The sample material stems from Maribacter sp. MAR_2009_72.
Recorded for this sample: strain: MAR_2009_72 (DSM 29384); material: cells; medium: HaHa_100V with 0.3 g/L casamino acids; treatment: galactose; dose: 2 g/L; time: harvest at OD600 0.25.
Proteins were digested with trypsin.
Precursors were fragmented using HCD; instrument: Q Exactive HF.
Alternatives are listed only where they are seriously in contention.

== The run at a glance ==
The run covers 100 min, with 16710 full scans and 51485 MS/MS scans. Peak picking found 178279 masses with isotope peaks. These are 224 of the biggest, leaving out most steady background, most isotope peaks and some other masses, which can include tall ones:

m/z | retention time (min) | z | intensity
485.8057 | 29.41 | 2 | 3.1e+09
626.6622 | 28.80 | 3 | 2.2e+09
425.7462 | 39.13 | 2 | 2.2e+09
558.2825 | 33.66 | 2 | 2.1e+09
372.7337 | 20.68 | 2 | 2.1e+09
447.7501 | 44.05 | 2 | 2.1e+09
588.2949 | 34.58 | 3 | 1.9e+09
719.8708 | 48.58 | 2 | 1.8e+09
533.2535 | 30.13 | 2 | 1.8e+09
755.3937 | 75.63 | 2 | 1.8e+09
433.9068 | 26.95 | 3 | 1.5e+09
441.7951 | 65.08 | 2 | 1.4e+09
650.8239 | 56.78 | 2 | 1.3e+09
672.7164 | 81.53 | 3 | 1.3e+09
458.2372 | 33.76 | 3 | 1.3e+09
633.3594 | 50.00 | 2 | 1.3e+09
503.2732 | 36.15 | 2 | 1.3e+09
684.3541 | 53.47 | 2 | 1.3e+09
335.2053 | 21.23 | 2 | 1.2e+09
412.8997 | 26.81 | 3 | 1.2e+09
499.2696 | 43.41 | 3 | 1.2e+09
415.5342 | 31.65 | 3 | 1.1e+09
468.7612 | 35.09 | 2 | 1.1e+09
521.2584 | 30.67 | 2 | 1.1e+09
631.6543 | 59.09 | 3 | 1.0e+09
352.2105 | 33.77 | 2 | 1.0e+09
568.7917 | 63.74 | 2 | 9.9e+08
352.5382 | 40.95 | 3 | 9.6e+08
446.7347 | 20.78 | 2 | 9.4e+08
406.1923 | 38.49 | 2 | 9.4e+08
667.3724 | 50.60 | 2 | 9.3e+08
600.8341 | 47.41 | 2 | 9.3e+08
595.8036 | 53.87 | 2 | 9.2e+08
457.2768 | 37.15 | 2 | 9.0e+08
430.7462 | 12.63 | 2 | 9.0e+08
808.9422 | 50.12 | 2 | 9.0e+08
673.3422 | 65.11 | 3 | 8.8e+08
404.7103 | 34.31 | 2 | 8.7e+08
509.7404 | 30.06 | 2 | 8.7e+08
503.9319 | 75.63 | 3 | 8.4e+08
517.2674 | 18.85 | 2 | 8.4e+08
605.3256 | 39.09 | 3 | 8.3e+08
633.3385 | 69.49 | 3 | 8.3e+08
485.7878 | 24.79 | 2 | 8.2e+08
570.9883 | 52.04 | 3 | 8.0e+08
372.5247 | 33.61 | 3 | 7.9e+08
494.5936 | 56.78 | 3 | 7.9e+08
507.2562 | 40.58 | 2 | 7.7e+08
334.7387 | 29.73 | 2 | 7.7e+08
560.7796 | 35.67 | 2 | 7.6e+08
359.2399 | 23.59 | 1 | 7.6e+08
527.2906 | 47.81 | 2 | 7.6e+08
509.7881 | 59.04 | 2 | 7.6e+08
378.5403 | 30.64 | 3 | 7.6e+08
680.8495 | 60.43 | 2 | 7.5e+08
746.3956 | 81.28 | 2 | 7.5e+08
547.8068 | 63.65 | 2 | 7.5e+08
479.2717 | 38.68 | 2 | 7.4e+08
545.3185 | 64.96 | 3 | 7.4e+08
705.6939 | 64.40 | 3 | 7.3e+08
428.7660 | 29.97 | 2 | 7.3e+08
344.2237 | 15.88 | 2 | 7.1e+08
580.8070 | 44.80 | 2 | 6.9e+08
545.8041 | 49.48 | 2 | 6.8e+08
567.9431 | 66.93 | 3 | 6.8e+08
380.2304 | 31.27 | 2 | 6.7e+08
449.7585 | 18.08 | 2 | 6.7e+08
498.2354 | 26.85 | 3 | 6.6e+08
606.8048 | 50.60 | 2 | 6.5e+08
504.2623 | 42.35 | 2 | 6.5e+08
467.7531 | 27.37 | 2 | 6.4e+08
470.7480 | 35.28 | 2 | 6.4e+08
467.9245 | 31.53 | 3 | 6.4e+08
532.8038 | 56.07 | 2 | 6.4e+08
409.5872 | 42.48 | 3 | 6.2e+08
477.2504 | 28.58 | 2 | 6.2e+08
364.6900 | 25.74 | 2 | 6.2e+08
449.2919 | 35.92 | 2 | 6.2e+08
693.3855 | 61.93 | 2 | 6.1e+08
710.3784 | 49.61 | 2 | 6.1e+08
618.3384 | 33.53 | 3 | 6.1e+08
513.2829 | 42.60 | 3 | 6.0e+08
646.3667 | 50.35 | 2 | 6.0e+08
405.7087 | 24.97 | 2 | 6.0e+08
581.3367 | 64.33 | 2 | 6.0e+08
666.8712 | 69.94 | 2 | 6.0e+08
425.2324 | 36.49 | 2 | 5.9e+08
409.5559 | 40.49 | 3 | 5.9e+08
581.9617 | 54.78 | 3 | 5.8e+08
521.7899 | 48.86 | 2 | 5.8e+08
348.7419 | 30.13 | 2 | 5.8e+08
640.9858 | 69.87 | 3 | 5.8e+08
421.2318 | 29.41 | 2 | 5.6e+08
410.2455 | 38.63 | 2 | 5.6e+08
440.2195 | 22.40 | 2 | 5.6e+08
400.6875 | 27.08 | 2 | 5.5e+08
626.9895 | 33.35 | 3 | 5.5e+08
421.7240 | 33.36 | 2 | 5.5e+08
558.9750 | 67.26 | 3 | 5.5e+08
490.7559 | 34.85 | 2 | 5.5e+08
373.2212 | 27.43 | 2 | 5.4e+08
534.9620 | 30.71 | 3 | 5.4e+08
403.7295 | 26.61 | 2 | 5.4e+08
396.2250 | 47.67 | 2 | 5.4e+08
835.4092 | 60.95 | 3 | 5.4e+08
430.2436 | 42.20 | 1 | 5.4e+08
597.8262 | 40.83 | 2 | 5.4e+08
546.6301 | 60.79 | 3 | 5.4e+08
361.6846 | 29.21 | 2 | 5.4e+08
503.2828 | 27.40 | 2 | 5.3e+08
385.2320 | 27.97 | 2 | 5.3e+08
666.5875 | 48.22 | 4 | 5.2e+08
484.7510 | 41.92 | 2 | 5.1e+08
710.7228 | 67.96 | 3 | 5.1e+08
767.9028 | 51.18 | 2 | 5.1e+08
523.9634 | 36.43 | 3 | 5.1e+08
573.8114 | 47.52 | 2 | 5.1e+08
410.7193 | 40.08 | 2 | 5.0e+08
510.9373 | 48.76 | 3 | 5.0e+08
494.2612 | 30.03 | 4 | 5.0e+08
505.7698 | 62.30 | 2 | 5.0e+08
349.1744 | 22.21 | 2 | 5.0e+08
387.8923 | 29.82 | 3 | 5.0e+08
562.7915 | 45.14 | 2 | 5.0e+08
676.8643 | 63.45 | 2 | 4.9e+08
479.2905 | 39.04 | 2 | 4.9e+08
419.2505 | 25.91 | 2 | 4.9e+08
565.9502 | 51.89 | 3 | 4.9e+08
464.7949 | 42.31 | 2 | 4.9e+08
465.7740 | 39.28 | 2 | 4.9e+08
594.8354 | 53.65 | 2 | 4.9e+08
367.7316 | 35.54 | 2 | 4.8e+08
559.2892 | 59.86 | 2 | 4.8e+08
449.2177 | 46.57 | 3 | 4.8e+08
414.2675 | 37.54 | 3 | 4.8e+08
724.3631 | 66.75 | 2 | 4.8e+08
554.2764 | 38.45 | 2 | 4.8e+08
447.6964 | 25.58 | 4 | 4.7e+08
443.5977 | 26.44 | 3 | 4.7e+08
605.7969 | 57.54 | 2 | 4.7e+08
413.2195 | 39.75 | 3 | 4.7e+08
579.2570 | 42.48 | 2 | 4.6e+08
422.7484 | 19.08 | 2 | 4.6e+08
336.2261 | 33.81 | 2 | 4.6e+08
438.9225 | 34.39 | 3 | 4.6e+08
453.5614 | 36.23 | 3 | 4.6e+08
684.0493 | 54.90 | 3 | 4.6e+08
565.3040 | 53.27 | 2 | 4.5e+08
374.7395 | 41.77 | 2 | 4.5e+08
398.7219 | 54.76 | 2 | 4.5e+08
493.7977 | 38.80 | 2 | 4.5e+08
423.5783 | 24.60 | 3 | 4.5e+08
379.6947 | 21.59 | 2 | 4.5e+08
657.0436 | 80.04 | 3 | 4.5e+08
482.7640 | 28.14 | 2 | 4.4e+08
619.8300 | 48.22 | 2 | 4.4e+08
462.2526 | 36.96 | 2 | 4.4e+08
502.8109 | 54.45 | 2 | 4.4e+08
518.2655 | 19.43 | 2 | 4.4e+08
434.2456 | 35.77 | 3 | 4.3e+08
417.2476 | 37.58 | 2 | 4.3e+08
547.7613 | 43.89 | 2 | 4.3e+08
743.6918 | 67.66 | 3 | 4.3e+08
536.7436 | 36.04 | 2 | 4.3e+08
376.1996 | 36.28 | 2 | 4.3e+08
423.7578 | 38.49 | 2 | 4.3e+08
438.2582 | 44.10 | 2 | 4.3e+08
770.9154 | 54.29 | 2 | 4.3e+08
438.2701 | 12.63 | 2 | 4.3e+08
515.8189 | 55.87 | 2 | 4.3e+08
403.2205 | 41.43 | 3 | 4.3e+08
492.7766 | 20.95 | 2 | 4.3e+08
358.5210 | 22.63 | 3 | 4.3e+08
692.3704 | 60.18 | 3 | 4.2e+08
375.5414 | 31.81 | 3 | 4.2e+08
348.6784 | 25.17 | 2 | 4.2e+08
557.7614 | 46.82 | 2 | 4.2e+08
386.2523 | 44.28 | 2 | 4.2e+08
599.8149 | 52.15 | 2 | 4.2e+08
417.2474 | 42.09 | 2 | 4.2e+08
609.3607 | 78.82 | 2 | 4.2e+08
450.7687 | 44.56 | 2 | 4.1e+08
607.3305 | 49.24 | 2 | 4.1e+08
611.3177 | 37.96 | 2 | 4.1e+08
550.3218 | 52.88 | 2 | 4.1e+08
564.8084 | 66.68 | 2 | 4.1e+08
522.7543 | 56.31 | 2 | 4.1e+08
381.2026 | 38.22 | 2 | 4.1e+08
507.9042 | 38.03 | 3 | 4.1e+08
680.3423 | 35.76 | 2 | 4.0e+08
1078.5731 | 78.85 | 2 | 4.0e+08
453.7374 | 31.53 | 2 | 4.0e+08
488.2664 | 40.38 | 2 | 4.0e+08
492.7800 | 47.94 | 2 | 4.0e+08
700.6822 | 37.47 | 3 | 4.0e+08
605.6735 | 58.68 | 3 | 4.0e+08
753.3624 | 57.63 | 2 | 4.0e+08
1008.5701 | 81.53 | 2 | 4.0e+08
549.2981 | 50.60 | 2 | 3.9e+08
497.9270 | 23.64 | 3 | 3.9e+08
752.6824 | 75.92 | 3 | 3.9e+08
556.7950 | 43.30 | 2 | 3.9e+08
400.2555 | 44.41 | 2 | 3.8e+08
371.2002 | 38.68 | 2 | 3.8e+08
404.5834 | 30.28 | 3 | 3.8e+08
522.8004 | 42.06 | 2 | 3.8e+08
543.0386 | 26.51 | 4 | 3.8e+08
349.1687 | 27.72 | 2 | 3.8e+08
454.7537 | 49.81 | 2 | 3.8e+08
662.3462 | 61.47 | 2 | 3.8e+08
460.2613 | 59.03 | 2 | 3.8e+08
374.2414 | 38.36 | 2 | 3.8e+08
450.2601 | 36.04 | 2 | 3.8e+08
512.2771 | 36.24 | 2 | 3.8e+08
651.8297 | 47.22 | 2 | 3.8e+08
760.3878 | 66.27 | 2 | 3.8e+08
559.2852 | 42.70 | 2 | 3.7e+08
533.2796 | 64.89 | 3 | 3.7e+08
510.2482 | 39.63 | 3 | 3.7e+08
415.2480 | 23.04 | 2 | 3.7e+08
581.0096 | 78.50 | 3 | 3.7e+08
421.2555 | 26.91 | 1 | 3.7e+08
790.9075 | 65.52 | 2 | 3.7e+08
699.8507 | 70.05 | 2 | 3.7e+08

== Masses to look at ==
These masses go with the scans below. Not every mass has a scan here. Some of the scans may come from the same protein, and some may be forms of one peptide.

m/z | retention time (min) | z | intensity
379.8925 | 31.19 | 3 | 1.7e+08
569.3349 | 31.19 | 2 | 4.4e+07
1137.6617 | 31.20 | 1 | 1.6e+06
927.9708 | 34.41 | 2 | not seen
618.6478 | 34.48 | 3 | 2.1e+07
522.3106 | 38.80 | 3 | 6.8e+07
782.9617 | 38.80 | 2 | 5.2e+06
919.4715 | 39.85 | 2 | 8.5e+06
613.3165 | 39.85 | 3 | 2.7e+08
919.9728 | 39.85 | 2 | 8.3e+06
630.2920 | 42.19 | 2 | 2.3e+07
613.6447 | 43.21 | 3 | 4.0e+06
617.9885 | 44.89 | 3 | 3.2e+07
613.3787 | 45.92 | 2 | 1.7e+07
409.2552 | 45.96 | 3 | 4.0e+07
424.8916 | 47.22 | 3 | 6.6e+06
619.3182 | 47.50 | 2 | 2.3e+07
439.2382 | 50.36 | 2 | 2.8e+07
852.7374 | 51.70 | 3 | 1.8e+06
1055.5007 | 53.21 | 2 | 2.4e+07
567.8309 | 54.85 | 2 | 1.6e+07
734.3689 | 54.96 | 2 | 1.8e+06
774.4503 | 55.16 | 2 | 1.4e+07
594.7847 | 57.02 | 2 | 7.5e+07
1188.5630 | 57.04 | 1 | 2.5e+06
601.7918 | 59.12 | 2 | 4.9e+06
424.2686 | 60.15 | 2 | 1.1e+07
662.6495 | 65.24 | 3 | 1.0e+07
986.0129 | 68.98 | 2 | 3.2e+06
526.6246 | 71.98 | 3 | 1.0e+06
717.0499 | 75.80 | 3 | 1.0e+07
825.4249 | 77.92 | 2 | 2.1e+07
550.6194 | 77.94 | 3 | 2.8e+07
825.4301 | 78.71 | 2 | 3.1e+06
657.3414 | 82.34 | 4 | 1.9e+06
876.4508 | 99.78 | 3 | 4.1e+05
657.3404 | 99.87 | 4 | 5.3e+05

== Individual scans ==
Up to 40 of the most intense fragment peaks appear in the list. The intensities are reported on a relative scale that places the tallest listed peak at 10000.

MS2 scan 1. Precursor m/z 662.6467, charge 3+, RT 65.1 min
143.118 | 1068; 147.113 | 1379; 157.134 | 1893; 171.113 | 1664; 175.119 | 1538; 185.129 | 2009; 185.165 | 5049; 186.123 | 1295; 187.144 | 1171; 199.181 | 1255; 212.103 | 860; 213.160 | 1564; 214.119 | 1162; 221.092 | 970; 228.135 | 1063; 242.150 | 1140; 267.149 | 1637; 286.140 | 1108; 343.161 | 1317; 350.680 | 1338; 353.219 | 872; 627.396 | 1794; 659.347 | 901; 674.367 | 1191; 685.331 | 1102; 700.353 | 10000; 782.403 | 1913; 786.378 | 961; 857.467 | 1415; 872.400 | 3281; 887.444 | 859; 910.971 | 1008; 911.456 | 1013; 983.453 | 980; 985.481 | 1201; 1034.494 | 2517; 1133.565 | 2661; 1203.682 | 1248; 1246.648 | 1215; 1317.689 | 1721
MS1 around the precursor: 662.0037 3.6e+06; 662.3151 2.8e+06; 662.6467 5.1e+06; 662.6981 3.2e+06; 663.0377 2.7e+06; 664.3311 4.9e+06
Proposed sequence: no reliable match

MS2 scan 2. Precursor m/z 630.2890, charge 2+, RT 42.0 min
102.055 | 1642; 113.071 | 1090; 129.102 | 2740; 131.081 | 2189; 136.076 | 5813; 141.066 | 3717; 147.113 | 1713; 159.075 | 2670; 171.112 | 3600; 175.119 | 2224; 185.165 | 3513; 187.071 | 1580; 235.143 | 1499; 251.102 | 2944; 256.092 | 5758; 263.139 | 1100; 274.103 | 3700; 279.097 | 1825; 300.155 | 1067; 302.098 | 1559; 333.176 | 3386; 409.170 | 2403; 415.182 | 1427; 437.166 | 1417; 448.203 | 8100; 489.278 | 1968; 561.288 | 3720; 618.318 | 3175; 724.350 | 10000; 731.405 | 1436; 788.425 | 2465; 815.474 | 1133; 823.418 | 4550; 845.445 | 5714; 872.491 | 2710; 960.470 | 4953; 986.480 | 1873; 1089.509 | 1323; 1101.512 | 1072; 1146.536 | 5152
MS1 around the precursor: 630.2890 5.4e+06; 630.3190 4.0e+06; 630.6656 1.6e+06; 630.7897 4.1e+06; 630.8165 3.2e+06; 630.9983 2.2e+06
Proposed sequence: unknown

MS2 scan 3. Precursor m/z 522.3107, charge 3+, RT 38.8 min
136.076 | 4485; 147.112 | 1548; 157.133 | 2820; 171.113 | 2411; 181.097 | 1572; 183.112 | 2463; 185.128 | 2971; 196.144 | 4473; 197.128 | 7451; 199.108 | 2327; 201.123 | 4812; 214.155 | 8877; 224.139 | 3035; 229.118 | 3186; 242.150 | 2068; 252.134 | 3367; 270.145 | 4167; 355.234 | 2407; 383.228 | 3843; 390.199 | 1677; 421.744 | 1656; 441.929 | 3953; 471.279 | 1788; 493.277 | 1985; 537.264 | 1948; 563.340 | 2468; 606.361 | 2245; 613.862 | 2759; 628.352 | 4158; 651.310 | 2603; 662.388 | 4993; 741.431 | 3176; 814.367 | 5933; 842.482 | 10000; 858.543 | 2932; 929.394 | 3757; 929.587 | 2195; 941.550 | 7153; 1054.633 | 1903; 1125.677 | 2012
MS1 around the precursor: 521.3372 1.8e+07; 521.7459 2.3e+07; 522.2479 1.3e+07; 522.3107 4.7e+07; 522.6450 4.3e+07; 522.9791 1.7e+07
Proposed sequence: QLPTAIVTINRPNK 0.99
Peak identities: 147.112 -> y1; 628.352 -> y5; 741.431 -> y6; 842.482 -> y7; 421.744 -> y7++; 941.550 -> y8; 471.279 -> y8++; 1054.633 -> y9; 1125.677 -> y10; 563.340 -> y10++; 613.862 -> y11++; 662.388 -> y12++; 441.929 -> y12+++; 242.150 -> b2; 224.139 -> b2-H2O; 493.277 -> b5-H2O; 606.361 -> b6-H2O; 214.155 -> a2; 157.133 -> int. AI-CO; 171.113 -> int. PT-CO; 181.097 -> int. PT-H2O; 183.112 -> int. VT-H2O; 185.128 -> int. AI; 199.108 -> int. PT; 201.123 -> int. VT; 252.134 -> int. PTA-H2O; 270.145 -> int. PTA; 383.228 -> int. LPTA
Likely interfering peptide: LDYNFNEK [z=2] - 229.118 -> b2; 390.199 -> y3; 537.264 -> y4; 651.310 -> y5; 814.367 -> y6; 929.394 -> y7

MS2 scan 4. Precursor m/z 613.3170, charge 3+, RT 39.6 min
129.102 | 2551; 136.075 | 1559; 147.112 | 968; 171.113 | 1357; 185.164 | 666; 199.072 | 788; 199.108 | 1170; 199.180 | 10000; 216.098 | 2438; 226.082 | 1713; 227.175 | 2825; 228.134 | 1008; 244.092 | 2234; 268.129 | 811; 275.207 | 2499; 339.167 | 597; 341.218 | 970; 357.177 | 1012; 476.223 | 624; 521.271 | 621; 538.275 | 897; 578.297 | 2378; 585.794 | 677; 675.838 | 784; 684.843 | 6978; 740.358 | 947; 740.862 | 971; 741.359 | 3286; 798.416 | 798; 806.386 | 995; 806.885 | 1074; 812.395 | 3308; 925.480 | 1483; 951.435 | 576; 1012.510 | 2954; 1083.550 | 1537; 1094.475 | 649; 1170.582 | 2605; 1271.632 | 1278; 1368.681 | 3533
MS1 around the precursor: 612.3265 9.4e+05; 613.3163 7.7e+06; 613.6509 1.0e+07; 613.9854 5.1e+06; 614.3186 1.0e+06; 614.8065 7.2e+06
Proposed sequence: IINEPTSASLAYGMDKK 0.99
Peak identities: 147.112 -> y1; 275.207 -> y2; 521.271 -> y4; 578.297 -> y5; 741.359 -> y6; 812.395 -> y7; 925.480 -> y8; 1012.510 -> y9; 1083.550 -> y10; 1170.582 -> y11; 585.794 -> y11++; 1271.632 -> y12; 1368.681 -> y13; 684.843 -> y13++; 806.386 -> y15++; 227.175 -> b2; 341.218 -> b3; 129.102 -> y1-H2O; 675.838 -> y13-H2O++; 740.358 -> y14-H2O++; 199.180 -> a2; 171.113 -> int. PT-CO; 199.108 -> int. PT; 216.098 -> int. NE-CO; 226.082 -> int. NE-H2O; 228.134 -> int. IN; 244.092 -> int. NE; 339.167 -> int. INE-H2O; 357.177 -> int. INE; 136.075 -> immonium Y; 740.862 -> y14-H2O++ 13C; 806.885 -> y15++ 13C

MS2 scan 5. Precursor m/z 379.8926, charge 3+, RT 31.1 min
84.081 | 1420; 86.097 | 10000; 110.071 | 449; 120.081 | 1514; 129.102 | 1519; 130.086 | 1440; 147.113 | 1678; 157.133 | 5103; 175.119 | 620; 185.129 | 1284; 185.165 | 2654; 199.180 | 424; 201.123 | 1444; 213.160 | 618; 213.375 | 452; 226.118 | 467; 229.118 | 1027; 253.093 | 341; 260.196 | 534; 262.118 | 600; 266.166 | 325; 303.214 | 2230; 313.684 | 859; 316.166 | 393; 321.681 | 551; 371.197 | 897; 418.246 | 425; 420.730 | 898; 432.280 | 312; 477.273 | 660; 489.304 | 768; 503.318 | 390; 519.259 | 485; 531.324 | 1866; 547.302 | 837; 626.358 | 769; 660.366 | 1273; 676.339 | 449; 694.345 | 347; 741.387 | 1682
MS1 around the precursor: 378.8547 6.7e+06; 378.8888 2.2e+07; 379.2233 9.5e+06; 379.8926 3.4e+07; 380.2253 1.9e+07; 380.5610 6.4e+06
Proposed sequence: ALLVDHAGTIK 0.99
Peak identities: 147.113 -> y1; 260.196 -> y2; 489.304 -> y5; 626.358 -> y6; 313.684 -> y6++; 741.387 -> y7; 371.197 -> y7++; 420.730 -> y8++; 477.273 -> y9++; 185.129 -> b2; 129.102 -> y1-H2O; 130.086 -> y1-NH3; 201.123 -> y4-NH3++; 157.133 -> a2; 185.165 -> int. LV-CO; 213.160 -> int. LV; 253.093 -> int. DH; 84.081 -> immonium K-NH3; 86.097 -> immonium L/I; 110.071 -> immonium H

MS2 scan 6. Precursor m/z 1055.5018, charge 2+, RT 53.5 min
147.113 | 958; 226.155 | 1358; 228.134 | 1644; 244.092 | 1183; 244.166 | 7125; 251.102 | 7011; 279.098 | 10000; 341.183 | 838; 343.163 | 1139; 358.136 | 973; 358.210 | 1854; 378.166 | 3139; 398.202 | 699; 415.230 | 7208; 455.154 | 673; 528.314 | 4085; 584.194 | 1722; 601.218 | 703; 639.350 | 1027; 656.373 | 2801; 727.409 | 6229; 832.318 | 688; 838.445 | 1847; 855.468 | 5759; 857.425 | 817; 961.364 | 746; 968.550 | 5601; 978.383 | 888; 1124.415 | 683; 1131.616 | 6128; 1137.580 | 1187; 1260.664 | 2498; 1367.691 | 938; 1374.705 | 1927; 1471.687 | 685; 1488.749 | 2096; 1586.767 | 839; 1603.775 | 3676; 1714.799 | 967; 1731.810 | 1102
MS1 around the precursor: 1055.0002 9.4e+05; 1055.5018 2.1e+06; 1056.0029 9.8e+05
Proposed sequence: no reliable match
A peptide near this m/z would explain some peaks: DYVQDNNEYLQAQIGNPK [z=2] - 147.113 -> y1; 244.166 -> y2; 279.098 -> b2; 358.210 -> y3; 378.166 -> b3; 415.230 -> y4; 528.314 -> y5; 656.373 -> y6; 727.409 -> y7; 855.468 -> y8; 968.550 -> y9; 978.383 -> b8; 1131.616 -> y10; 1260.664 -> y11; 1374.705 -> y12; 1488.749 -> y13; 1603.775 -> y14

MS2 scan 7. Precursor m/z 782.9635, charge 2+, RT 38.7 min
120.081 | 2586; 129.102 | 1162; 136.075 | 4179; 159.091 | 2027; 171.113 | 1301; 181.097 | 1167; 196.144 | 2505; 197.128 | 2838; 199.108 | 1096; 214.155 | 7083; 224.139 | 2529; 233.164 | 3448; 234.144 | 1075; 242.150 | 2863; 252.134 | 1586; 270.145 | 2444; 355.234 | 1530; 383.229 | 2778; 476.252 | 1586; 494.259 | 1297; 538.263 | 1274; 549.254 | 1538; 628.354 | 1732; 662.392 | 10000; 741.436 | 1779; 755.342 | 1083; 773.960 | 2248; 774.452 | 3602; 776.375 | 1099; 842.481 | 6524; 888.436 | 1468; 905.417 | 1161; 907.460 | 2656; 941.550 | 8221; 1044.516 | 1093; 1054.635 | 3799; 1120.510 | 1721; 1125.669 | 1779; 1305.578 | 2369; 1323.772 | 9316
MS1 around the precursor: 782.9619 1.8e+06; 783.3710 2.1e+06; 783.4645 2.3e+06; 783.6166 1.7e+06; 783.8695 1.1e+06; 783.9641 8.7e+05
The same neutral mass as scan 3, in a different charge state and at about the same time. Shared peaks include scan 3's b2, y5, y6, y7, y8, y9, y10 and y12++.
Proposed sequence: QLPTAIVTINRPNK 0.99
Peak identities: 628.354 -> y5; 741.436 -> y6; 842.481 -> y7; 941.550 -> y8; 1054.635 -> y9; 1125.669 -> y10; 1323.772 -> y12; 662.392 -> y12++; 242.150 -> b2; 129.102 -> y1-H2O; 224.139 -> b2-H2O; 494.259 -> b5-NH3; 214.155 -> a2; 773.960 -> precursor-H2O++; 774.452 -> precursor-NH3++; 171.113 -> int. PT-CO; 181.097 -> int. PT-H2O; 199.108 -> int. PT; 252.134 -> int. PTA-H2O; 270.145 -> int. PTA; 383.229 -> int. LPTA

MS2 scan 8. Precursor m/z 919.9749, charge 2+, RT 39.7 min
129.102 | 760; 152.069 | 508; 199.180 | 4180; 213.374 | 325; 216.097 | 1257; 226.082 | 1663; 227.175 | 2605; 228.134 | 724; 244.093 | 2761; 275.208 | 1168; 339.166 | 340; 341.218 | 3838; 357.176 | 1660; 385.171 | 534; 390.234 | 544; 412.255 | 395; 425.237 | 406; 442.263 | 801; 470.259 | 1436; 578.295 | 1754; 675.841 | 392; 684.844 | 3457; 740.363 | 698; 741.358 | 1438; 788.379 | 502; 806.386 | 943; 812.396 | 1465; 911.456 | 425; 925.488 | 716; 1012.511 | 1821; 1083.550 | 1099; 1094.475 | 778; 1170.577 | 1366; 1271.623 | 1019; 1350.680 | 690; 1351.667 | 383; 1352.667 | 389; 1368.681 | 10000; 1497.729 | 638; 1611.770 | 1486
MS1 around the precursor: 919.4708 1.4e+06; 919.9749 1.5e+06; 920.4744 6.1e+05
Proposed sequence: IINEPTSASLAYGMDKK at M+1 0.99
Peak identities: 275.208 -> y2; 390.234 -> y3; 578.295 -> y5; 741.358 -> y6; 812.396 -> y7; 925.488 -> y8; 1012.511 -> y9; 1083.550 -> y10; 1170.577 -> y11; 1271.623 -> y12; 1368.681 -> y13; 684.844 -> y13++; 1497.729 -> y14; 1611.770 -> y15; 806.386 -> y15++; 227.175 -> b2; 341.218 -> b3; 470.259 -> b4; 129.102 -> y1-H2O; 1350.680 -> y13-H2O; 1351.667 -> y13-NH3; 675.841 -> y13-H2O++; 740.363 -> y14-H2O++; 199.180 -> a2; 442.263 -> a4; 216.097 -> int. NE-CO; 226.082 -> int. NE-H2O; 228.134 -> int. IN; 244.093 -> int. NE; 339.166 -> int. INE-H2O; 357.176 -> int. INE; 1352.667 -> y13-NH3 13C

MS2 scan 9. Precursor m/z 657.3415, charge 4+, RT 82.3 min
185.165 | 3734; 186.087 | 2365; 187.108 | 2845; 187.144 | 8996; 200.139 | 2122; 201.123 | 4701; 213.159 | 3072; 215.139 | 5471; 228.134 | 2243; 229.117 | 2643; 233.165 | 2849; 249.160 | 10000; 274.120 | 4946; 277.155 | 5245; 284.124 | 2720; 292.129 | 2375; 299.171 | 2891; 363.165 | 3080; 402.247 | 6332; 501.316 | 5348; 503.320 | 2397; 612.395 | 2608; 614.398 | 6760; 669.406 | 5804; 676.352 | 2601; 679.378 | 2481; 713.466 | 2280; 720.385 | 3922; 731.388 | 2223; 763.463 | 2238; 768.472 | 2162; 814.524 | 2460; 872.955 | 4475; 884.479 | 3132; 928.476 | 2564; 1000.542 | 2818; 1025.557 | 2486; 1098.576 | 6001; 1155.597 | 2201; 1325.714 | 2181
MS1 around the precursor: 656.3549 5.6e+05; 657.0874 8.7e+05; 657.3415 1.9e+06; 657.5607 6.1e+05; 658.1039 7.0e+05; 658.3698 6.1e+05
Proposed sequence: GSFAIYLEPWHADIFDFLDLKK at M+1 0.90
Peak identities: 503.320 -> y4; 763.463 -> y6; 1025.557 -> y8; 731.388 -> y12++; 872.955 -> y14++; 292.129 -> b3; 363.165 -> b4; 928.476 -> y15-H2O++; 274.120 -> b3-H2O

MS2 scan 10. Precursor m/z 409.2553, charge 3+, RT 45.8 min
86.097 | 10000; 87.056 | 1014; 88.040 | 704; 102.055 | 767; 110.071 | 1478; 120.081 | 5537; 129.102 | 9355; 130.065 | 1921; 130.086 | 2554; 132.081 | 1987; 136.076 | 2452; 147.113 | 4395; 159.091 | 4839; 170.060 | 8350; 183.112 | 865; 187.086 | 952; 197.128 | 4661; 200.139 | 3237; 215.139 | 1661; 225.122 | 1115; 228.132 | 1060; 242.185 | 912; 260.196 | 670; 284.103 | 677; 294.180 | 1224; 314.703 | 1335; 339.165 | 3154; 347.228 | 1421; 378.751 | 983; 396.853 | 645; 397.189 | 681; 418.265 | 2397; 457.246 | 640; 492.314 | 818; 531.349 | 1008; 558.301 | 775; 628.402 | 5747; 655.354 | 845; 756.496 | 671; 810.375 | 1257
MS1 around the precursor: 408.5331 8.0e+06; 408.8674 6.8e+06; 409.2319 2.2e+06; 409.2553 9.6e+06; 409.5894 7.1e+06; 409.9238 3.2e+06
Proposed sequence: ELNLKPLASIK 0.99
Peak identities: 147.113 -> y1; 260.196 -> y2; 347.228 -> y3; 418.265 -> y4; 531.349 -> y5; 628.402 -> y6; 314.703 -> y6++; 756.496 -> y7; 378.751 -> y7++; 492.314 -> y9++; 129.102 -> y1-H2O; 130.086 -> y1-NH3; 242.185 -> y2-H2O; 225.122 -> b2-H2O; 339.165 -> b3-H2O; 102.055 -> a1; 215.139 -> a2; 200.139 -> int. LN-CO; 228.132 -> int. LN; 86.097 -> immonium L/I; 87.056 -> immonium N

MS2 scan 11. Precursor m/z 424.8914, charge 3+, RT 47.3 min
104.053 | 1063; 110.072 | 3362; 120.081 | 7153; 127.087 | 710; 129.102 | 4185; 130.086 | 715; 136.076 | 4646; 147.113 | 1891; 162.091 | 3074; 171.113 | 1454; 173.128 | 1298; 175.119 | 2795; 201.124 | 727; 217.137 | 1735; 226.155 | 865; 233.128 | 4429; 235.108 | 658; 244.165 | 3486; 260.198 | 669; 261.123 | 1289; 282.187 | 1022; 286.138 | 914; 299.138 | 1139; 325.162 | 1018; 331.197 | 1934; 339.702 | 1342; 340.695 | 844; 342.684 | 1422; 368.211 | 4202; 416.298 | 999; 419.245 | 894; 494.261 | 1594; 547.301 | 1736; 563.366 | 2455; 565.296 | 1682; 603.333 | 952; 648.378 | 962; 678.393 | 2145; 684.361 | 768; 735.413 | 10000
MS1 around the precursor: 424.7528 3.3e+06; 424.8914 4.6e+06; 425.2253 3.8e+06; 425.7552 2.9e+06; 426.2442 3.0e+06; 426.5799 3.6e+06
Proposed sequence: LKFDGFAYSPK 0.99
Peak identities: 147.113 -> y1; 244.165 -> y2; 331.197 -> y3; 494.261 -> y4; 565.296 -> y5; 129.102 -> y1-H2O; 130.086 -> y1-NH3; 226.155 -> y2-H2O; 120.081 -> immonium F; 136.076 -> immonium Y

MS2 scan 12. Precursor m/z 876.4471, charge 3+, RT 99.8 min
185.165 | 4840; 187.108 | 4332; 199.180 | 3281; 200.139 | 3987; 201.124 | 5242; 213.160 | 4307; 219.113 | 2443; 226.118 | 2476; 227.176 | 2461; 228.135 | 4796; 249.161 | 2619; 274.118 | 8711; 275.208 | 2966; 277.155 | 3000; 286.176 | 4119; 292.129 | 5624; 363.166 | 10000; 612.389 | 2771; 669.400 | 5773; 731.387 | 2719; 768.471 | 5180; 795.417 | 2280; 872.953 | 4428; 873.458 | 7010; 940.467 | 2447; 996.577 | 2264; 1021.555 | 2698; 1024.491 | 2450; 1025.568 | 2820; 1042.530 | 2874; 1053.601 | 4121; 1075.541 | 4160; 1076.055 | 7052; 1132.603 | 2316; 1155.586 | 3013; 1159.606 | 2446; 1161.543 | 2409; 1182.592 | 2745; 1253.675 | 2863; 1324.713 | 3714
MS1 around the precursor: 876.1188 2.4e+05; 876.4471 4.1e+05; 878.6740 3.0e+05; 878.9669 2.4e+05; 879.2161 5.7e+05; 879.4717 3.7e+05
Proposed sequence: GSFAIYLEPWHADIFDFLDLKK at M+2 0.90
Peak identities: 275.208 -> y2; 1025.568 -> y8; 1253.675 -> y10; 1324.713 -> y11; 731.387 -> y12++; 872.953 -> y14++; 1075.541 -> y17++; 292.129 -> b3; 363.166 -> b4; 274.118 -> b3-H2O; 873.458 -> y14++ 13C

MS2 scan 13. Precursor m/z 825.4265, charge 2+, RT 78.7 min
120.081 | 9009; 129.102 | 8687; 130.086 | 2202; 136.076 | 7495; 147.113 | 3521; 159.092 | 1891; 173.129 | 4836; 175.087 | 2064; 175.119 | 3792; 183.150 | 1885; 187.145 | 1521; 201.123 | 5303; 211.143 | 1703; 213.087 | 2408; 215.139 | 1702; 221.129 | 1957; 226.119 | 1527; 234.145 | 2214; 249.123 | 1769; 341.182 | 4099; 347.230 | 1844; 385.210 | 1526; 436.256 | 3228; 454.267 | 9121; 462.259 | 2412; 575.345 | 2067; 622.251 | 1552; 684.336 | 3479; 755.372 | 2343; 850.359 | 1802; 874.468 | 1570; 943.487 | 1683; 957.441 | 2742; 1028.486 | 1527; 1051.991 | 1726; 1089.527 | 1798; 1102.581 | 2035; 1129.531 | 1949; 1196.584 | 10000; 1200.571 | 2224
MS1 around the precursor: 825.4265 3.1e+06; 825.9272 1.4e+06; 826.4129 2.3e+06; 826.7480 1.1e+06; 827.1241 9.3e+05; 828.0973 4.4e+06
Proposed sequence: PDKLPDFFDIDISK 0.99
Peak identities: 147.113 -> y1; 234.145 -> y2; 347.230 -> y3; 462.259 -> y4; 575.345 -> y5; 1196.584 -> y10; 213.087 -> b2; 341.182 -> b3; 454.267 -> b4; 129.102 -> y1-H2O; 130.086 -> y1-NH3; 436.256 -> b4-H2O; 173.129 -> int. IS-CO; 183.150 -> int. LP-CO; 201.123 -> int. IS; 211.143 -> int. LP; 622.251 -> int. PDFFD; 120.081 -> immonium F

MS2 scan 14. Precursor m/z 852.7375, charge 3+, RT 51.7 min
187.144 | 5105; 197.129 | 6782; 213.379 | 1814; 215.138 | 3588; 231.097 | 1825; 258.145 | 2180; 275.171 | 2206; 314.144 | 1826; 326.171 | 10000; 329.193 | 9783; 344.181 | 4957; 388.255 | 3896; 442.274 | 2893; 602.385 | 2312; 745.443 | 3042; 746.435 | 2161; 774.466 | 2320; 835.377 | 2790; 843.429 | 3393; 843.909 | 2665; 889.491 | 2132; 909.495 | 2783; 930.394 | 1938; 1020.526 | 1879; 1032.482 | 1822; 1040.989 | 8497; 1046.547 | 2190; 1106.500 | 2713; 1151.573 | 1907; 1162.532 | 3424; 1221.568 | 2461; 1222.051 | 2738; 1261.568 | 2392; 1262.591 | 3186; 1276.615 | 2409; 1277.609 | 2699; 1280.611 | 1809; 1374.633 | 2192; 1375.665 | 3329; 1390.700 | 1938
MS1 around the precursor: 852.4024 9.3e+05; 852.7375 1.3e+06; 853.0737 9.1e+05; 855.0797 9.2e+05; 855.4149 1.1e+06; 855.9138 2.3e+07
Proposed sequence: ITEMPSNHDHLEMMDTATILQK at M+1 0.99
Peak identities: 275.171 -> y2; 388.255 -> y3; 602.385 -> y5; 774.466 -> y7; 889.491 -> y8; 1020.526 -> y9; 1151.573 -> y10; 1280.611 -> y11; 1040.989 -> y18++; 1106.500 -> y19++; 1221.568 -> y21++; 215.138 -> b2; 344.181 -> b3; 258.145 -> y2-NH3; 1262.591 -> y11-H2O; 1032.482 -> y18-NH3++; 1162.532 -> y20-NH3++; 197.129 -> b2-H2O; 326.171 -> b3-H2O; 187.144 -> a2; 231.097 -> int. TE

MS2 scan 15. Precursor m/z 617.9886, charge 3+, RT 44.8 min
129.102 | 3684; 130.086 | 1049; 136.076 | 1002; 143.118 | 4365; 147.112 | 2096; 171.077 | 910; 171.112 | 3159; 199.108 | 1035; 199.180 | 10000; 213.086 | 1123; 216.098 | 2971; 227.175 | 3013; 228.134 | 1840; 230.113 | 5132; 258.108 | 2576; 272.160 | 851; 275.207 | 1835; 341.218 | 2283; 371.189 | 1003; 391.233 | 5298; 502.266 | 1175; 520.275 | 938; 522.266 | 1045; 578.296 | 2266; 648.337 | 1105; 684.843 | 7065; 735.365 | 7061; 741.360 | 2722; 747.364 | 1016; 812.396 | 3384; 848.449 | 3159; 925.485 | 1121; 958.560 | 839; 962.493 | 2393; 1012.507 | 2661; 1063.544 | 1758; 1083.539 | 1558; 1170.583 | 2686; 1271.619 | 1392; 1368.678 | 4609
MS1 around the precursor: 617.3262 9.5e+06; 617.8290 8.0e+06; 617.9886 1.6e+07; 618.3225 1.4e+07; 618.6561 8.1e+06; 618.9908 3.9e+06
Against scan 4, the neutral mass is about 14.01 Da heavier. Shared peaks include scan 4's y7, y8, y9, y10, y11, y12, y13 and y13++.
Proposed sequence: IINE(me)PTSASLAYGMDKK 0.90
Peak identities: 147.112 -> y1; 275.207 -> y2; 578.296 -> y5; 741.360 -> y6; 812.396 -> y7; 925.485 -> y8; 1012.507 -> y9; 1083.539 -> y10; 1170.583 -> y11; 1271.619 -> y12; 1368.678 -> y13; 684.843 -> y13++; 227.175 -> b2; 341.218 -> b3; 129.102 -> y1-H2O; 130.086 -> y1-NH3; 747.364 -> y14-H2O++; 199.180 -> a2; 171.112 -> int. PT-CO; 199.108 -> int. PT; 228.134 -> int. IN; 230.113 -> int. NE(me)-CO; 258.108 -> int. NE(me); 272.160 -> int. ASL; 371.189 -> int. INE(me); 136.076 -> immonium Y

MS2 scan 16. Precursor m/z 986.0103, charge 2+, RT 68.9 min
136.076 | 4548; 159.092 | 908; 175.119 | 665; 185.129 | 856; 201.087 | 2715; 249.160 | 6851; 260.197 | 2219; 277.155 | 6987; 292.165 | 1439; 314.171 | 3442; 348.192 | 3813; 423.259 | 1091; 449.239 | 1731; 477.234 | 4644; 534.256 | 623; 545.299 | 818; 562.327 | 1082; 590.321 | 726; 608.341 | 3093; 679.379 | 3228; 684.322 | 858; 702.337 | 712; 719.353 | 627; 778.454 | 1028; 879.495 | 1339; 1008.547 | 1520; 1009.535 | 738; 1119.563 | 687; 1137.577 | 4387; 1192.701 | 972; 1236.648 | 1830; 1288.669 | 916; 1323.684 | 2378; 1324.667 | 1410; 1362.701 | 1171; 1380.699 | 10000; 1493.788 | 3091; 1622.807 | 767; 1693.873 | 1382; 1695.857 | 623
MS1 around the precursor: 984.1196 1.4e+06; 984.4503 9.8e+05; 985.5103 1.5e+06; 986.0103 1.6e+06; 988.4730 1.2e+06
Proposed sequence: YLAEIGSVEETVAGQYKI at M+1 0.90
Peak identities: 260.197 -> y2; 423.259 -> y3; 608.341 -> y5; 679.379 -> y6; 778.454 -> y7; 879.495 -> y8; 1008.547 -> y9; 1137.577 -> y10; 1236.648 -> y11; 1323.684 -> y12; 1380.699 -> y13; 1493.788 -> y14; 1622.807 -> y15; 1693.873 -> y16; 277.155 -> b2; 348.192 -> b3; 477.234 -> b4; 590.321 -> b5; 1119.563 -> y10-H2O; 249.160 -> a2; 449.239 -> a4; 562.327 -> a5; 185.129 -> int. LA; 201.087 -> int. AE; 292.165 -> int. YK; 314.171 -> int. LAE; 136.076 -> immonium Y

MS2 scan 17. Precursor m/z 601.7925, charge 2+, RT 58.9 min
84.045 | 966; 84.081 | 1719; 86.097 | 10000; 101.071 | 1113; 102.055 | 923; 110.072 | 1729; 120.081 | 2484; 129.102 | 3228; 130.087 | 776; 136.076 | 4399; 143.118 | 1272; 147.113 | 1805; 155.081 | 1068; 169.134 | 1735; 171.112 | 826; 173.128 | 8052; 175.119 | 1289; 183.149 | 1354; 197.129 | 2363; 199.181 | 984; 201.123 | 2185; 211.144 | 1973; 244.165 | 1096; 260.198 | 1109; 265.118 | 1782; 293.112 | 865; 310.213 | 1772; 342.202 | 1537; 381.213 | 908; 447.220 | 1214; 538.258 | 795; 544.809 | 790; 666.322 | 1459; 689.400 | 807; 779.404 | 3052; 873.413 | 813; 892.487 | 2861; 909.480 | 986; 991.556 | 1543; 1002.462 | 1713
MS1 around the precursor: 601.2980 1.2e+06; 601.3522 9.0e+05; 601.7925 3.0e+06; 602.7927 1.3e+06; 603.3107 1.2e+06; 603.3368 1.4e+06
Proposed sequence: TVEAME(me)FFSK 0.35
Peak identities: 147.113 -> y1; 381.213 -> y3; 873.413 -> y7; 1002.462 -> y8; 201.123 -> b2; 129.102 -> y1-H2O; 130.087 -> y1-NH3; 173.128 -> a2; 84.045 -> immonium E-H2O; 84.081 -> immonium K-NH3; 102.055 -> immonium E; 120.081 -> immonium F

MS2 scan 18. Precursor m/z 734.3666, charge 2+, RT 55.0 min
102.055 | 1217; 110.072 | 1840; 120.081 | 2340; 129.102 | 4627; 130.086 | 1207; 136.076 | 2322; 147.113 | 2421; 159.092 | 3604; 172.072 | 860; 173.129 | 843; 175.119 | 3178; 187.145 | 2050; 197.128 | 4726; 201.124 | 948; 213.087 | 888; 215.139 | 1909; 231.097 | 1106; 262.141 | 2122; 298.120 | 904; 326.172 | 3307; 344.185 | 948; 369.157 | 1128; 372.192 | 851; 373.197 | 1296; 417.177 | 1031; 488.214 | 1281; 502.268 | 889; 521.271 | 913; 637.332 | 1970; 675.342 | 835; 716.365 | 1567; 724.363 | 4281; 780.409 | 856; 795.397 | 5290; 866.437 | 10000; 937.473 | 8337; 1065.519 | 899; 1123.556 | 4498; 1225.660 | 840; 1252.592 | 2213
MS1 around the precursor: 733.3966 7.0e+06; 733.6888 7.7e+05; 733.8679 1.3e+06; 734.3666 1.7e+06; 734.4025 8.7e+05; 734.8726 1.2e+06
Proposed sequence: ITEWAAASGYLER at M+1 0.99
Peak identities: 175.119 -> y1; 637.332 -> y5; 724.363 -> y6; 795.397 -> y7; 866.437 -> y8; 937.473 -> y9; 1123.556 -> y10; 1252.592 -> y11; 215.139 -> b2; 344.185 -> b3; 197.128 -> b2-H2O; 326.172 -> b3-H2O; 187.145 -> a2; 213.087 -> int. TE-H2O; 231.097 -> int. TE; 417.177 -> int. TEW; 488.214 -> int. TEWA; 102.055 -> immonium E; 136.076 -> immonium Y; 159.092 -> immonium W

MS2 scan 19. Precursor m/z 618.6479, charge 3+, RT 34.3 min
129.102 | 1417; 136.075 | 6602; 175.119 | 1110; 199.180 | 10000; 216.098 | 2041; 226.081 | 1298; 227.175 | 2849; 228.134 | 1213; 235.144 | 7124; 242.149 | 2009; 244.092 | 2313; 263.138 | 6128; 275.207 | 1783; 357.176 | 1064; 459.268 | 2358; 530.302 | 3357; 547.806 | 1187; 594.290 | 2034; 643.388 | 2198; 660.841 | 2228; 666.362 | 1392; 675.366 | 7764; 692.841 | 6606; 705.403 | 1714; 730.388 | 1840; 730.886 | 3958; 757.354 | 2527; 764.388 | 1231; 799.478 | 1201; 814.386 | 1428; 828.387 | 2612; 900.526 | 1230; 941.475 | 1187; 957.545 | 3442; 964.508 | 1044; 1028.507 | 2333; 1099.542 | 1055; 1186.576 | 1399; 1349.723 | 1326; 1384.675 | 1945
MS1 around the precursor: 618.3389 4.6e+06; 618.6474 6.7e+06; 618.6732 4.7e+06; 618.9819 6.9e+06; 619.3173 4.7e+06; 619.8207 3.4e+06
Against scan 4, the neutral mass is about 15.99 Da heavier. The peaks in common include scan 4's b2 and y2. Moved by the same mass: that scan's y5 to 594.290, y6 to 757.354, y7 to 828.387, y8 to 941.475, y9 to 1028.507.
Proposed sequence: IINEPTSASLAYGM(ox)DKK 0.99
Peak identities: 275.207 -> y2; 594.290 -> y5; 757.354 -> y6; 828.387 -> y7; 941.475 -> y8; 1028.507 -> y9; 1099.542 -> y10; 1186.576 -> y11; 1384.675 -> y13; 692.841 -> y13++; 814.386 -> y15++; 227.175 -> b2; 129.102 -> y1-H2O; 764.388 -> y7-CH4SO; 964.508 -> y9-CH4SO; 660.841 -> y13-CH4SO++; 199.180 -> a2; 216.098 -> int. NE-CO; 226.081 -> int. NE-H2O; 228.134 -> int. IN; 244.092 -> int. NE; 357.176 -> int. INE; 136.075 -> immonium Y
Likely interfering peptide: VYIQPASHGTGVIAGGAVR [z=3] - 175.119 -> y1; 263.138 -> b2; 459.268 -> y5; 530.302 -> y6; 643.388 -> y7; 799.478 -> y9; 900.526 -> y10; 957.545 -> y11; 1349.723 -> y15

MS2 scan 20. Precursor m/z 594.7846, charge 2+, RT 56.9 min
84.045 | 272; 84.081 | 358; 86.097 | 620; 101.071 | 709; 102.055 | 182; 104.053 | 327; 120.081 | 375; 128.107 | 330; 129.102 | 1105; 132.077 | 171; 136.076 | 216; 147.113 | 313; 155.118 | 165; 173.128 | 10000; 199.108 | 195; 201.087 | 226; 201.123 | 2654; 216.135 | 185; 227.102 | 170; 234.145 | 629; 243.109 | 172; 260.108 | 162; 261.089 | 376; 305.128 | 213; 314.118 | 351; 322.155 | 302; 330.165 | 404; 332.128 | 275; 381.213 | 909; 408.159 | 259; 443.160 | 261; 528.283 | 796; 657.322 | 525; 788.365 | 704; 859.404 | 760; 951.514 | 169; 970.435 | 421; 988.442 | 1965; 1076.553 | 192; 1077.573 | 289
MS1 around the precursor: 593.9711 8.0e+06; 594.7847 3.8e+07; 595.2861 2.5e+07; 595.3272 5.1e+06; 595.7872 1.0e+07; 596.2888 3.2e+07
Proposed sequence: TVEAMEFFSK 0.99
Peak identities: 147.113 -> y1; 234.145 -> y2; 381.213 -> y3; 528.283 -> y4; 657.322 -> y5; 788.365 -> y6; 859.404 -> y7; 988.442 -> y8; 201.123 -> b2; 330.165 -> b3; 129.102 -> y1-H2O; 216.135 -> y2-H2O; 970.435 -> y8-H2O; 173.128 -> a2; 201.087 -> int. EA; 261.089 -> int. ME; 314.118 -> int. EAM-H2O; 332.128 -> int. EAM; 408.159 -> int. MEF; 84.045 -> immonium E-H2O; 84.081 -> immonium K-NH3; 102.055 -> immonium E; 104.053 -> immonium M; 120.081 -> immonium F

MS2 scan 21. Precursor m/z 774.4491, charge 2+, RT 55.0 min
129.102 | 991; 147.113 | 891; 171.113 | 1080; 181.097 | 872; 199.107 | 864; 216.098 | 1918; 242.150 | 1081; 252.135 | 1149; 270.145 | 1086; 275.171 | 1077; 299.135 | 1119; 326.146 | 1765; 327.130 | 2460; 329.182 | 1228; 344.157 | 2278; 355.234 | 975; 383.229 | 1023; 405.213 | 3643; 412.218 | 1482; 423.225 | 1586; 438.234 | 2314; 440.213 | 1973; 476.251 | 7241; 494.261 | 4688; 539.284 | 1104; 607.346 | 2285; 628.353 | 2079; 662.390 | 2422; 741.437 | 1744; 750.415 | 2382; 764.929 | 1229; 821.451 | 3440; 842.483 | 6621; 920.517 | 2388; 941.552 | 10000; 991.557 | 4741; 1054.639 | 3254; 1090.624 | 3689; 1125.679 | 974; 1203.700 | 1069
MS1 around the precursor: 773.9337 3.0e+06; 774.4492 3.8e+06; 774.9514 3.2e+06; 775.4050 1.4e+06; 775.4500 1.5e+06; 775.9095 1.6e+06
Relative to scan 3, the neutral mass is about 17.03 Da lighter. Shared peaks include scan 3's y1, y5, y6, y7, y8, y9, y10 and y12++.
Proposed sequence: (pyro)-QLPTAIVTINRPNK 0.99
Peak identities: 147.113 -> y1; 628.353 -> y5; 741.437 -> y6; 842.483 -> y7; 941.552 -> y8; 1054.639 -> y9; 1125.679 -> y10; 662.390 -> y12++; 423.225 -> b4; 494.261 -> b5; 607.346 -> b6; 129.102 -> y1-H2O; 405.213 -> b4-H2O; 476.251 -> b5-H2O; 171.113 -> int. PT-CO; 181.097 -> int. PT-H2O; 199.107 -> int. PT; 252.135 -> int. PTA-H2O; 270.145 -> int. PTA; 329.182 -> int. TIN; 383.229 -> int. LPTA

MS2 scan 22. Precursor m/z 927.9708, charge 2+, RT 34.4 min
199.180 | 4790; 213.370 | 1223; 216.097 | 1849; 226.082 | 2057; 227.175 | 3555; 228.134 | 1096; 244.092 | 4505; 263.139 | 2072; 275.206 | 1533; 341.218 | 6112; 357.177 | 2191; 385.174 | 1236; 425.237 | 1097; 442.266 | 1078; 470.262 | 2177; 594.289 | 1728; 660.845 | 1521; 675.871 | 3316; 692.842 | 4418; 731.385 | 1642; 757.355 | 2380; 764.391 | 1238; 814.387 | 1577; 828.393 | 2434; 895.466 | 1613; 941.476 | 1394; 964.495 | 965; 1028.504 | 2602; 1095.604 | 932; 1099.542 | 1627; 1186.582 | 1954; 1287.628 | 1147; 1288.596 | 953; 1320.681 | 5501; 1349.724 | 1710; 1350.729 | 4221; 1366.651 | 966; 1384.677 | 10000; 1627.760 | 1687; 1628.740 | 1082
Proposed sequence: IINEPTSASLAYGM(ox)DKK at M+1 0.99
Peak identities: 275.206 -> y2; 594.289 -> y5; 757.355 -> y6; 828.393 -> y7; 941.476 -> y8; 1028.504 -> y9; 1099.542 -> y10; 1186.582 -> y11; 1287.628 -> y12; 1384.677 -> y13; 692.842 -> y13++; 1627.760 -> y15; 814.387 -> y15++; 227.175 -> b2; 341.218 -> b3; 470.262 -> b4; 764.391 -> y7-CH4SO; 1320.681 -> y13-CH4SO; 1366.651 -> y13-H2O; 660.845 -> y13-CH4SO++; 199.180 -> a2; 442.266 -> a4; 895.466 -> precursor-CH4SO++; 216.097 -> int. NE-CO; 226.082 -> int. NE-H2O; 228.134 -> int. IN; 244.092 -> int. NE; 357.177 -> int. INE

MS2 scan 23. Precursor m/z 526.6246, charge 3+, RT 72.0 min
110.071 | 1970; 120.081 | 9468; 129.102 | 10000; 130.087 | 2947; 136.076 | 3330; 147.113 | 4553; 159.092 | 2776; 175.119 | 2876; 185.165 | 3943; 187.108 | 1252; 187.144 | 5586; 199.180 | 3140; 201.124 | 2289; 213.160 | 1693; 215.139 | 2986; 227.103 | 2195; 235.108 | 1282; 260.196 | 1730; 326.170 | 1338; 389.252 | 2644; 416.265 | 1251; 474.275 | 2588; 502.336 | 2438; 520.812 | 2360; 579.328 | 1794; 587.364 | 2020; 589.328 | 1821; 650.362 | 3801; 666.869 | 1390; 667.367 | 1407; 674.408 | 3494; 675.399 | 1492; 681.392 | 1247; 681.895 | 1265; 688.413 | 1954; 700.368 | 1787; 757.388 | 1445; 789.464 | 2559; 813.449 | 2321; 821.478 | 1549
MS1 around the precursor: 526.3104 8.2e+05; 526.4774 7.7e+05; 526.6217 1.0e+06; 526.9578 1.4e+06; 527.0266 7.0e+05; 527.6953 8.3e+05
Proposed sequence: LKWDVDFSDVLIK 0.90
Peak identities: 147.113 -> y1; 260.196 -> y2; 187.144 -> y3++; 674.408 -> y6; 821.478 -> y7; 757.388 -> b6; 129.102 -> y1-H2O; 130.087 -> y1-NH3; 120.081 -> immonium F; 159.092 -> immonium W

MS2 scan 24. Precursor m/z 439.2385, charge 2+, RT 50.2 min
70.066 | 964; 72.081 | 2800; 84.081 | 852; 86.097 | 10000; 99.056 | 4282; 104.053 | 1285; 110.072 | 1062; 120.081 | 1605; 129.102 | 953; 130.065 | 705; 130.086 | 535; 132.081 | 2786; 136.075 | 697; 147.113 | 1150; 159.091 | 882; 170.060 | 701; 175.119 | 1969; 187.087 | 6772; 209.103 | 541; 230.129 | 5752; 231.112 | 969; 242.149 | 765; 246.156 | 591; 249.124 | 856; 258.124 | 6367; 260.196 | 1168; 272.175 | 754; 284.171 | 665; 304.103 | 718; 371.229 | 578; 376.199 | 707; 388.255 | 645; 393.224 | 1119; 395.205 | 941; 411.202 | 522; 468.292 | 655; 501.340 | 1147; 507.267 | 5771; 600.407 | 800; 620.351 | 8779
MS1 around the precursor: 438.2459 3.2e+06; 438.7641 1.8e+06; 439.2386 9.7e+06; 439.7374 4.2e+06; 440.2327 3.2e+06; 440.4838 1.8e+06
Proposed sequence: AWINFAR 0.99
Peak identities: 175.119 -> y1; 246.156 -> y2; 393.224 -> y3; 507.267 -> y4; 620.351 -> y5; 258.124 -> b2; 376.199 -> y3-NH3; 395.205 -> y6-NH3++; 230.129 -> a2; 86.097 -> immonium L/I; 120.081 -> immonium F; 159.091 -> immonium W

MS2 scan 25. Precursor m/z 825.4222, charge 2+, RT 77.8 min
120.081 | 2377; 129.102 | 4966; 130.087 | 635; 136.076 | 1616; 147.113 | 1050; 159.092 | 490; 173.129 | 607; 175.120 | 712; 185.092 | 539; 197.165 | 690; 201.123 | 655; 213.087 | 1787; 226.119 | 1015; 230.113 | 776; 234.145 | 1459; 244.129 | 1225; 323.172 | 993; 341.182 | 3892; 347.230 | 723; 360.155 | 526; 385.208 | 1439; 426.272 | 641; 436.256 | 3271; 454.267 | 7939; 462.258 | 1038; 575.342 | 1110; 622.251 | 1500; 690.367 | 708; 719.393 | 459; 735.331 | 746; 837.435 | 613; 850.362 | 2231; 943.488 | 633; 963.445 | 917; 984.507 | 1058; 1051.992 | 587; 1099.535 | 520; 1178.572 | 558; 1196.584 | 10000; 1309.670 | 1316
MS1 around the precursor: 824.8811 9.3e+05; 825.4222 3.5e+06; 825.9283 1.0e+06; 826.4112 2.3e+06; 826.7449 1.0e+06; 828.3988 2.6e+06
Same precursor as scan 13. The peaks in common include scan 13's b3, b4, y1, y2, y3, y4, y5 and y10.
Proposed sequence: PDKLPDFFDIDISK 0.99
Peak identities: 147.113 -> y1; 234.145 -> y2; 347.230 -> y3; 462.258 -> y4; 575.342 -> y5; 690.367 -> y6; 837.435 -> y7; 984.507 -> y8; 1099.535 -> y9; 1196.584 -> y10; 1309.670 -> y11; 719.393 -> y12++; 213.087 -> b2; 341.182 -> b3; 454.267 -> b4; 129.102 -> y1-H2O; 130.087 -> y1-NH3; 1178.572 -> y10-H2O; 323.172 -> b3-H2O; 436.256 -> b4-H2O; 185.092 -> a2; 426.272 -> a4; 173.129 -> int. IS-CO; 201.123 -> int. IS; 244.129 -> int. DK; 360.155 -> int. PDF; 622.251 -> int. PDFFD; 735.331 -> int. PDFFDI; 120.081 -> immonium F

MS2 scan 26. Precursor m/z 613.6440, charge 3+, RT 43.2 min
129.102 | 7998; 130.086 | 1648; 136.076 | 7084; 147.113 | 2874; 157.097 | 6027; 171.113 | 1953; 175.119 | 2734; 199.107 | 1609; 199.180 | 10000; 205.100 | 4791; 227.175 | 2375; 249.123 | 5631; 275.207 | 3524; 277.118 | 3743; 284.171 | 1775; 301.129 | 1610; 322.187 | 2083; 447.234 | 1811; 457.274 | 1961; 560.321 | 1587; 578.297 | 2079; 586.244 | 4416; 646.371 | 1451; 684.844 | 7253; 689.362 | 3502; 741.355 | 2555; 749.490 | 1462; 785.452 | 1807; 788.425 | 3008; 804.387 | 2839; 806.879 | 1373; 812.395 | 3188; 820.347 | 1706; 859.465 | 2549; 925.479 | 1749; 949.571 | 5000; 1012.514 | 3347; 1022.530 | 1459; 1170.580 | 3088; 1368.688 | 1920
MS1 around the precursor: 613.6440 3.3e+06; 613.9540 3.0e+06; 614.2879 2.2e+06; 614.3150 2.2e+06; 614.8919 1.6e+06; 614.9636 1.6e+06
Against scan 4, this peptide measures about 0.98 Da heavier. The peaks in common include that scan's y5, y6, y7, y8, y9, y11, y13 and y13++. Moved by the same mass, divided by the ion's charge: that scan's y15++ to 806.879.
Proposed sequence: IIN(deam)EPTSASLAYGMDKK 0.95
Peak identities: 147.113 -> y1; 275.207 -> y2; 578.297 -> y5; 741.355 -> y6; 812.395 -> y7; 925.479 -> y8; 1012.514 -> y9; 1170.580 -> y11; 1368.688 -> y13; 684.844 -> y13++; 806.879 -> y15++; 227.175 -> b2; 129.102 -> y1-H2O; 130.086 -> y1-NH3; 199.180 -> a2; 171.113 -> int. PT-CO; 199.107 -> int. PT; 136.076 -> immonium Y

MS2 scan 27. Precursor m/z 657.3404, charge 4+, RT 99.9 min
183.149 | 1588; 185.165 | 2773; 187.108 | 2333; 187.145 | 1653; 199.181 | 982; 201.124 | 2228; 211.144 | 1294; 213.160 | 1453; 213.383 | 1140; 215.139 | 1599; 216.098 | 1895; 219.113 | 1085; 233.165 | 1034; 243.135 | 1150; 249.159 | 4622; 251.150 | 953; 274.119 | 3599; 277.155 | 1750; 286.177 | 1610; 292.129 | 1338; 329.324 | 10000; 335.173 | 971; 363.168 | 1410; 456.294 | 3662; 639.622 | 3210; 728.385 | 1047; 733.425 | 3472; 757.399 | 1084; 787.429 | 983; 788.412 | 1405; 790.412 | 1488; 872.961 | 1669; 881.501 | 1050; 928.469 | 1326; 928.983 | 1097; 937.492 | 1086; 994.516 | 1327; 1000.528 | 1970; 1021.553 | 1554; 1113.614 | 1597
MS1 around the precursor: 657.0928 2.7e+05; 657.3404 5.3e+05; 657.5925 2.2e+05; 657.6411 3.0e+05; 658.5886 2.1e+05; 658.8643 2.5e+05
Proposed sequence: GSFAIYLEPWHADIFDFLDLKK at M+1 0.60
Peak identities: 872.961 -> y14++; 937.492 -> y15++; 292.129 -> b3; 363.168 -> b4; 928.469 -> y15-H2O++; 928.983 -> y15-NH3++; 274.119 -> b3-H2O; 335.173 -> a4

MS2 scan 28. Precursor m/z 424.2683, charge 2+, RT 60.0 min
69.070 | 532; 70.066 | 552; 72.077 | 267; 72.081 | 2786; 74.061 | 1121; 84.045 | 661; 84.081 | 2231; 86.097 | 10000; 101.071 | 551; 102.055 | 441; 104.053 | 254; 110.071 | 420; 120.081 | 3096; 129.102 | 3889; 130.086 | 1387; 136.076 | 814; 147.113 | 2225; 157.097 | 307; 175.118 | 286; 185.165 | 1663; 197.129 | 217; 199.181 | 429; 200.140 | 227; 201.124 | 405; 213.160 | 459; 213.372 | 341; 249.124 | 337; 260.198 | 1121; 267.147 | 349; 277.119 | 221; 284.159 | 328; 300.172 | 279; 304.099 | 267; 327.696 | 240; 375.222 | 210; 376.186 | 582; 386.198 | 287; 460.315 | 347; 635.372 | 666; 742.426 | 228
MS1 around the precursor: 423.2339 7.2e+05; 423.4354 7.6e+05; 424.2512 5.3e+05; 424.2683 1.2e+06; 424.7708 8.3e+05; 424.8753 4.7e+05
Proposed sequence: VIFDILK 0.20 or IVLFDLK 0.10
More than one sequence is compatible with the scan.
Source protein: Lysine--tRNA ligase (lysS, A0ABY0TZG1, Maribacter dokdonensis), if the peptide is right
Peak identities for the first candidate: 147.113 -> y1; 260.198 -> y2; 635.372 -> y5; 213.160 -> b2; 129.102 -> y1-H2O; 130.086 -> y1-NH3; 185.165 -> a2; 376.186 -> int. IFD; 72.081 -> immonium V; 84.081 -> immonium K-NH3; 86.097 -> immonium L/I; 120.081 -> immonium F

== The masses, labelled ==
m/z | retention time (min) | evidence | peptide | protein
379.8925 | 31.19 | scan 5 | ALLVDHAGTIK | -
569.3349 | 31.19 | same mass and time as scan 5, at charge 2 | ALLVDHAGTIK | -
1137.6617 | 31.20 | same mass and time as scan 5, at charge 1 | ALLVDHAGTIK | -
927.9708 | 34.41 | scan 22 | IINEPTSASLAYGM(ox)DKK at M+1 | -
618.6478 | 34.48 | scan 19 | IINEPTSASLAYGM(ox)DKK | -
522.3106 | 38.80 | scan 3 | QLPTAIVTINRPNK | -
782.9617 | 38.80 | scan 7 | QLPTAIVTINRPNK | -
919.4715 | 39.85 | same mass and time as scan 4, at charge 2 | IINEPTSASLAYGMDKK | -
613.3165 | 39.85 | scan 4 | IINEPTSASLAYGMDKK | -
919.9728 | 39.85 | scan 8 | IINEPTSASLAYGMDKK at M+1 | -
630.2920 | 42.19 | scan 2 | unlabelled | -
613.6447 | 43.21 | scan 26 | IIN(deam)EPTSASLAYGMDKK | -
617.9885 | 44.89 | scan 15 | IINE(me)PTSASLAYGMDKK | -
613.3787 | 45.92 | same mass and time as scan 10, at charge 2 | ELNLKPLASIK | -
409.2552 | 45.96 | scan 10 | ELNLKPLASIK | -
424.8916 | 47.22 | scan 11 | LKFDGFAYSPK | -
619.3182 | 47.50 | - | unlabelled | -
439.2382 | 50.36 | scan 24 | AWINFAR | -
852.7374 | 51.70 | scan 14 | ITEMPSNHDHLEMMDTATILQK at M+1 | -
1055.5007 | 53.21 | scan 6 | unlabelled | -
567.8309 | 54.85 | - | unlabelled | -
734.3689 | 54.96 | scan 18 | ITEWAAASGYLER at M+1 | -
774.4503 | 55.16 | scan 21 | (pyro)-QLPTAIVTINRPNK | -
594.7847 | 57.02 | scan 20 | TVEAMEFFSK | -
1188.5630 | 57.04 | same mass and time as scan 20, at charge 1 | TVEAMEFFSK | -
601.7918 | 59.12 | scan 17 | TVEAME(me)FFSK (only a guess) | -
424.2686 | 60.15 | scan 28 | VIFDILK (only a guess) | lysS, if the peptide is right
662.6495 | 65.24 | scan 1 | unlabelled | -
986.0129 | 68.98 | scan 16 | YLAEIGSVEETVAGQYKI at M+1 | -
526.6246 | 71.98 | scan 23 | LKWDVDFSDVLIK | -
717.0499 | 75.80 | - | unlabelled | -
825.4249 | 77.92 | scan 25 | PDKLPDFFDIDISK | -
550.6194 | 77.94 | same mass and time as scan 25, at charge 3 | PDKLPDFFDIDISK | -
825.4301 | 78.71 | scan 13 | PDKLPDFFDIDISK | -
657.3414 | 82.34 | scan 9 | GSFAIYLEPWHADIFDFLDLKK at M+1 | -
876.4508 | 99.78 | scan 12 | GSFAIYLEPWHADIFDFLDLKK at M+2 | -
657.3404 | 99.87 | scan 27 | GSFAIYLEPWHADIFDFLDLKK at M+1 (uncertain) | -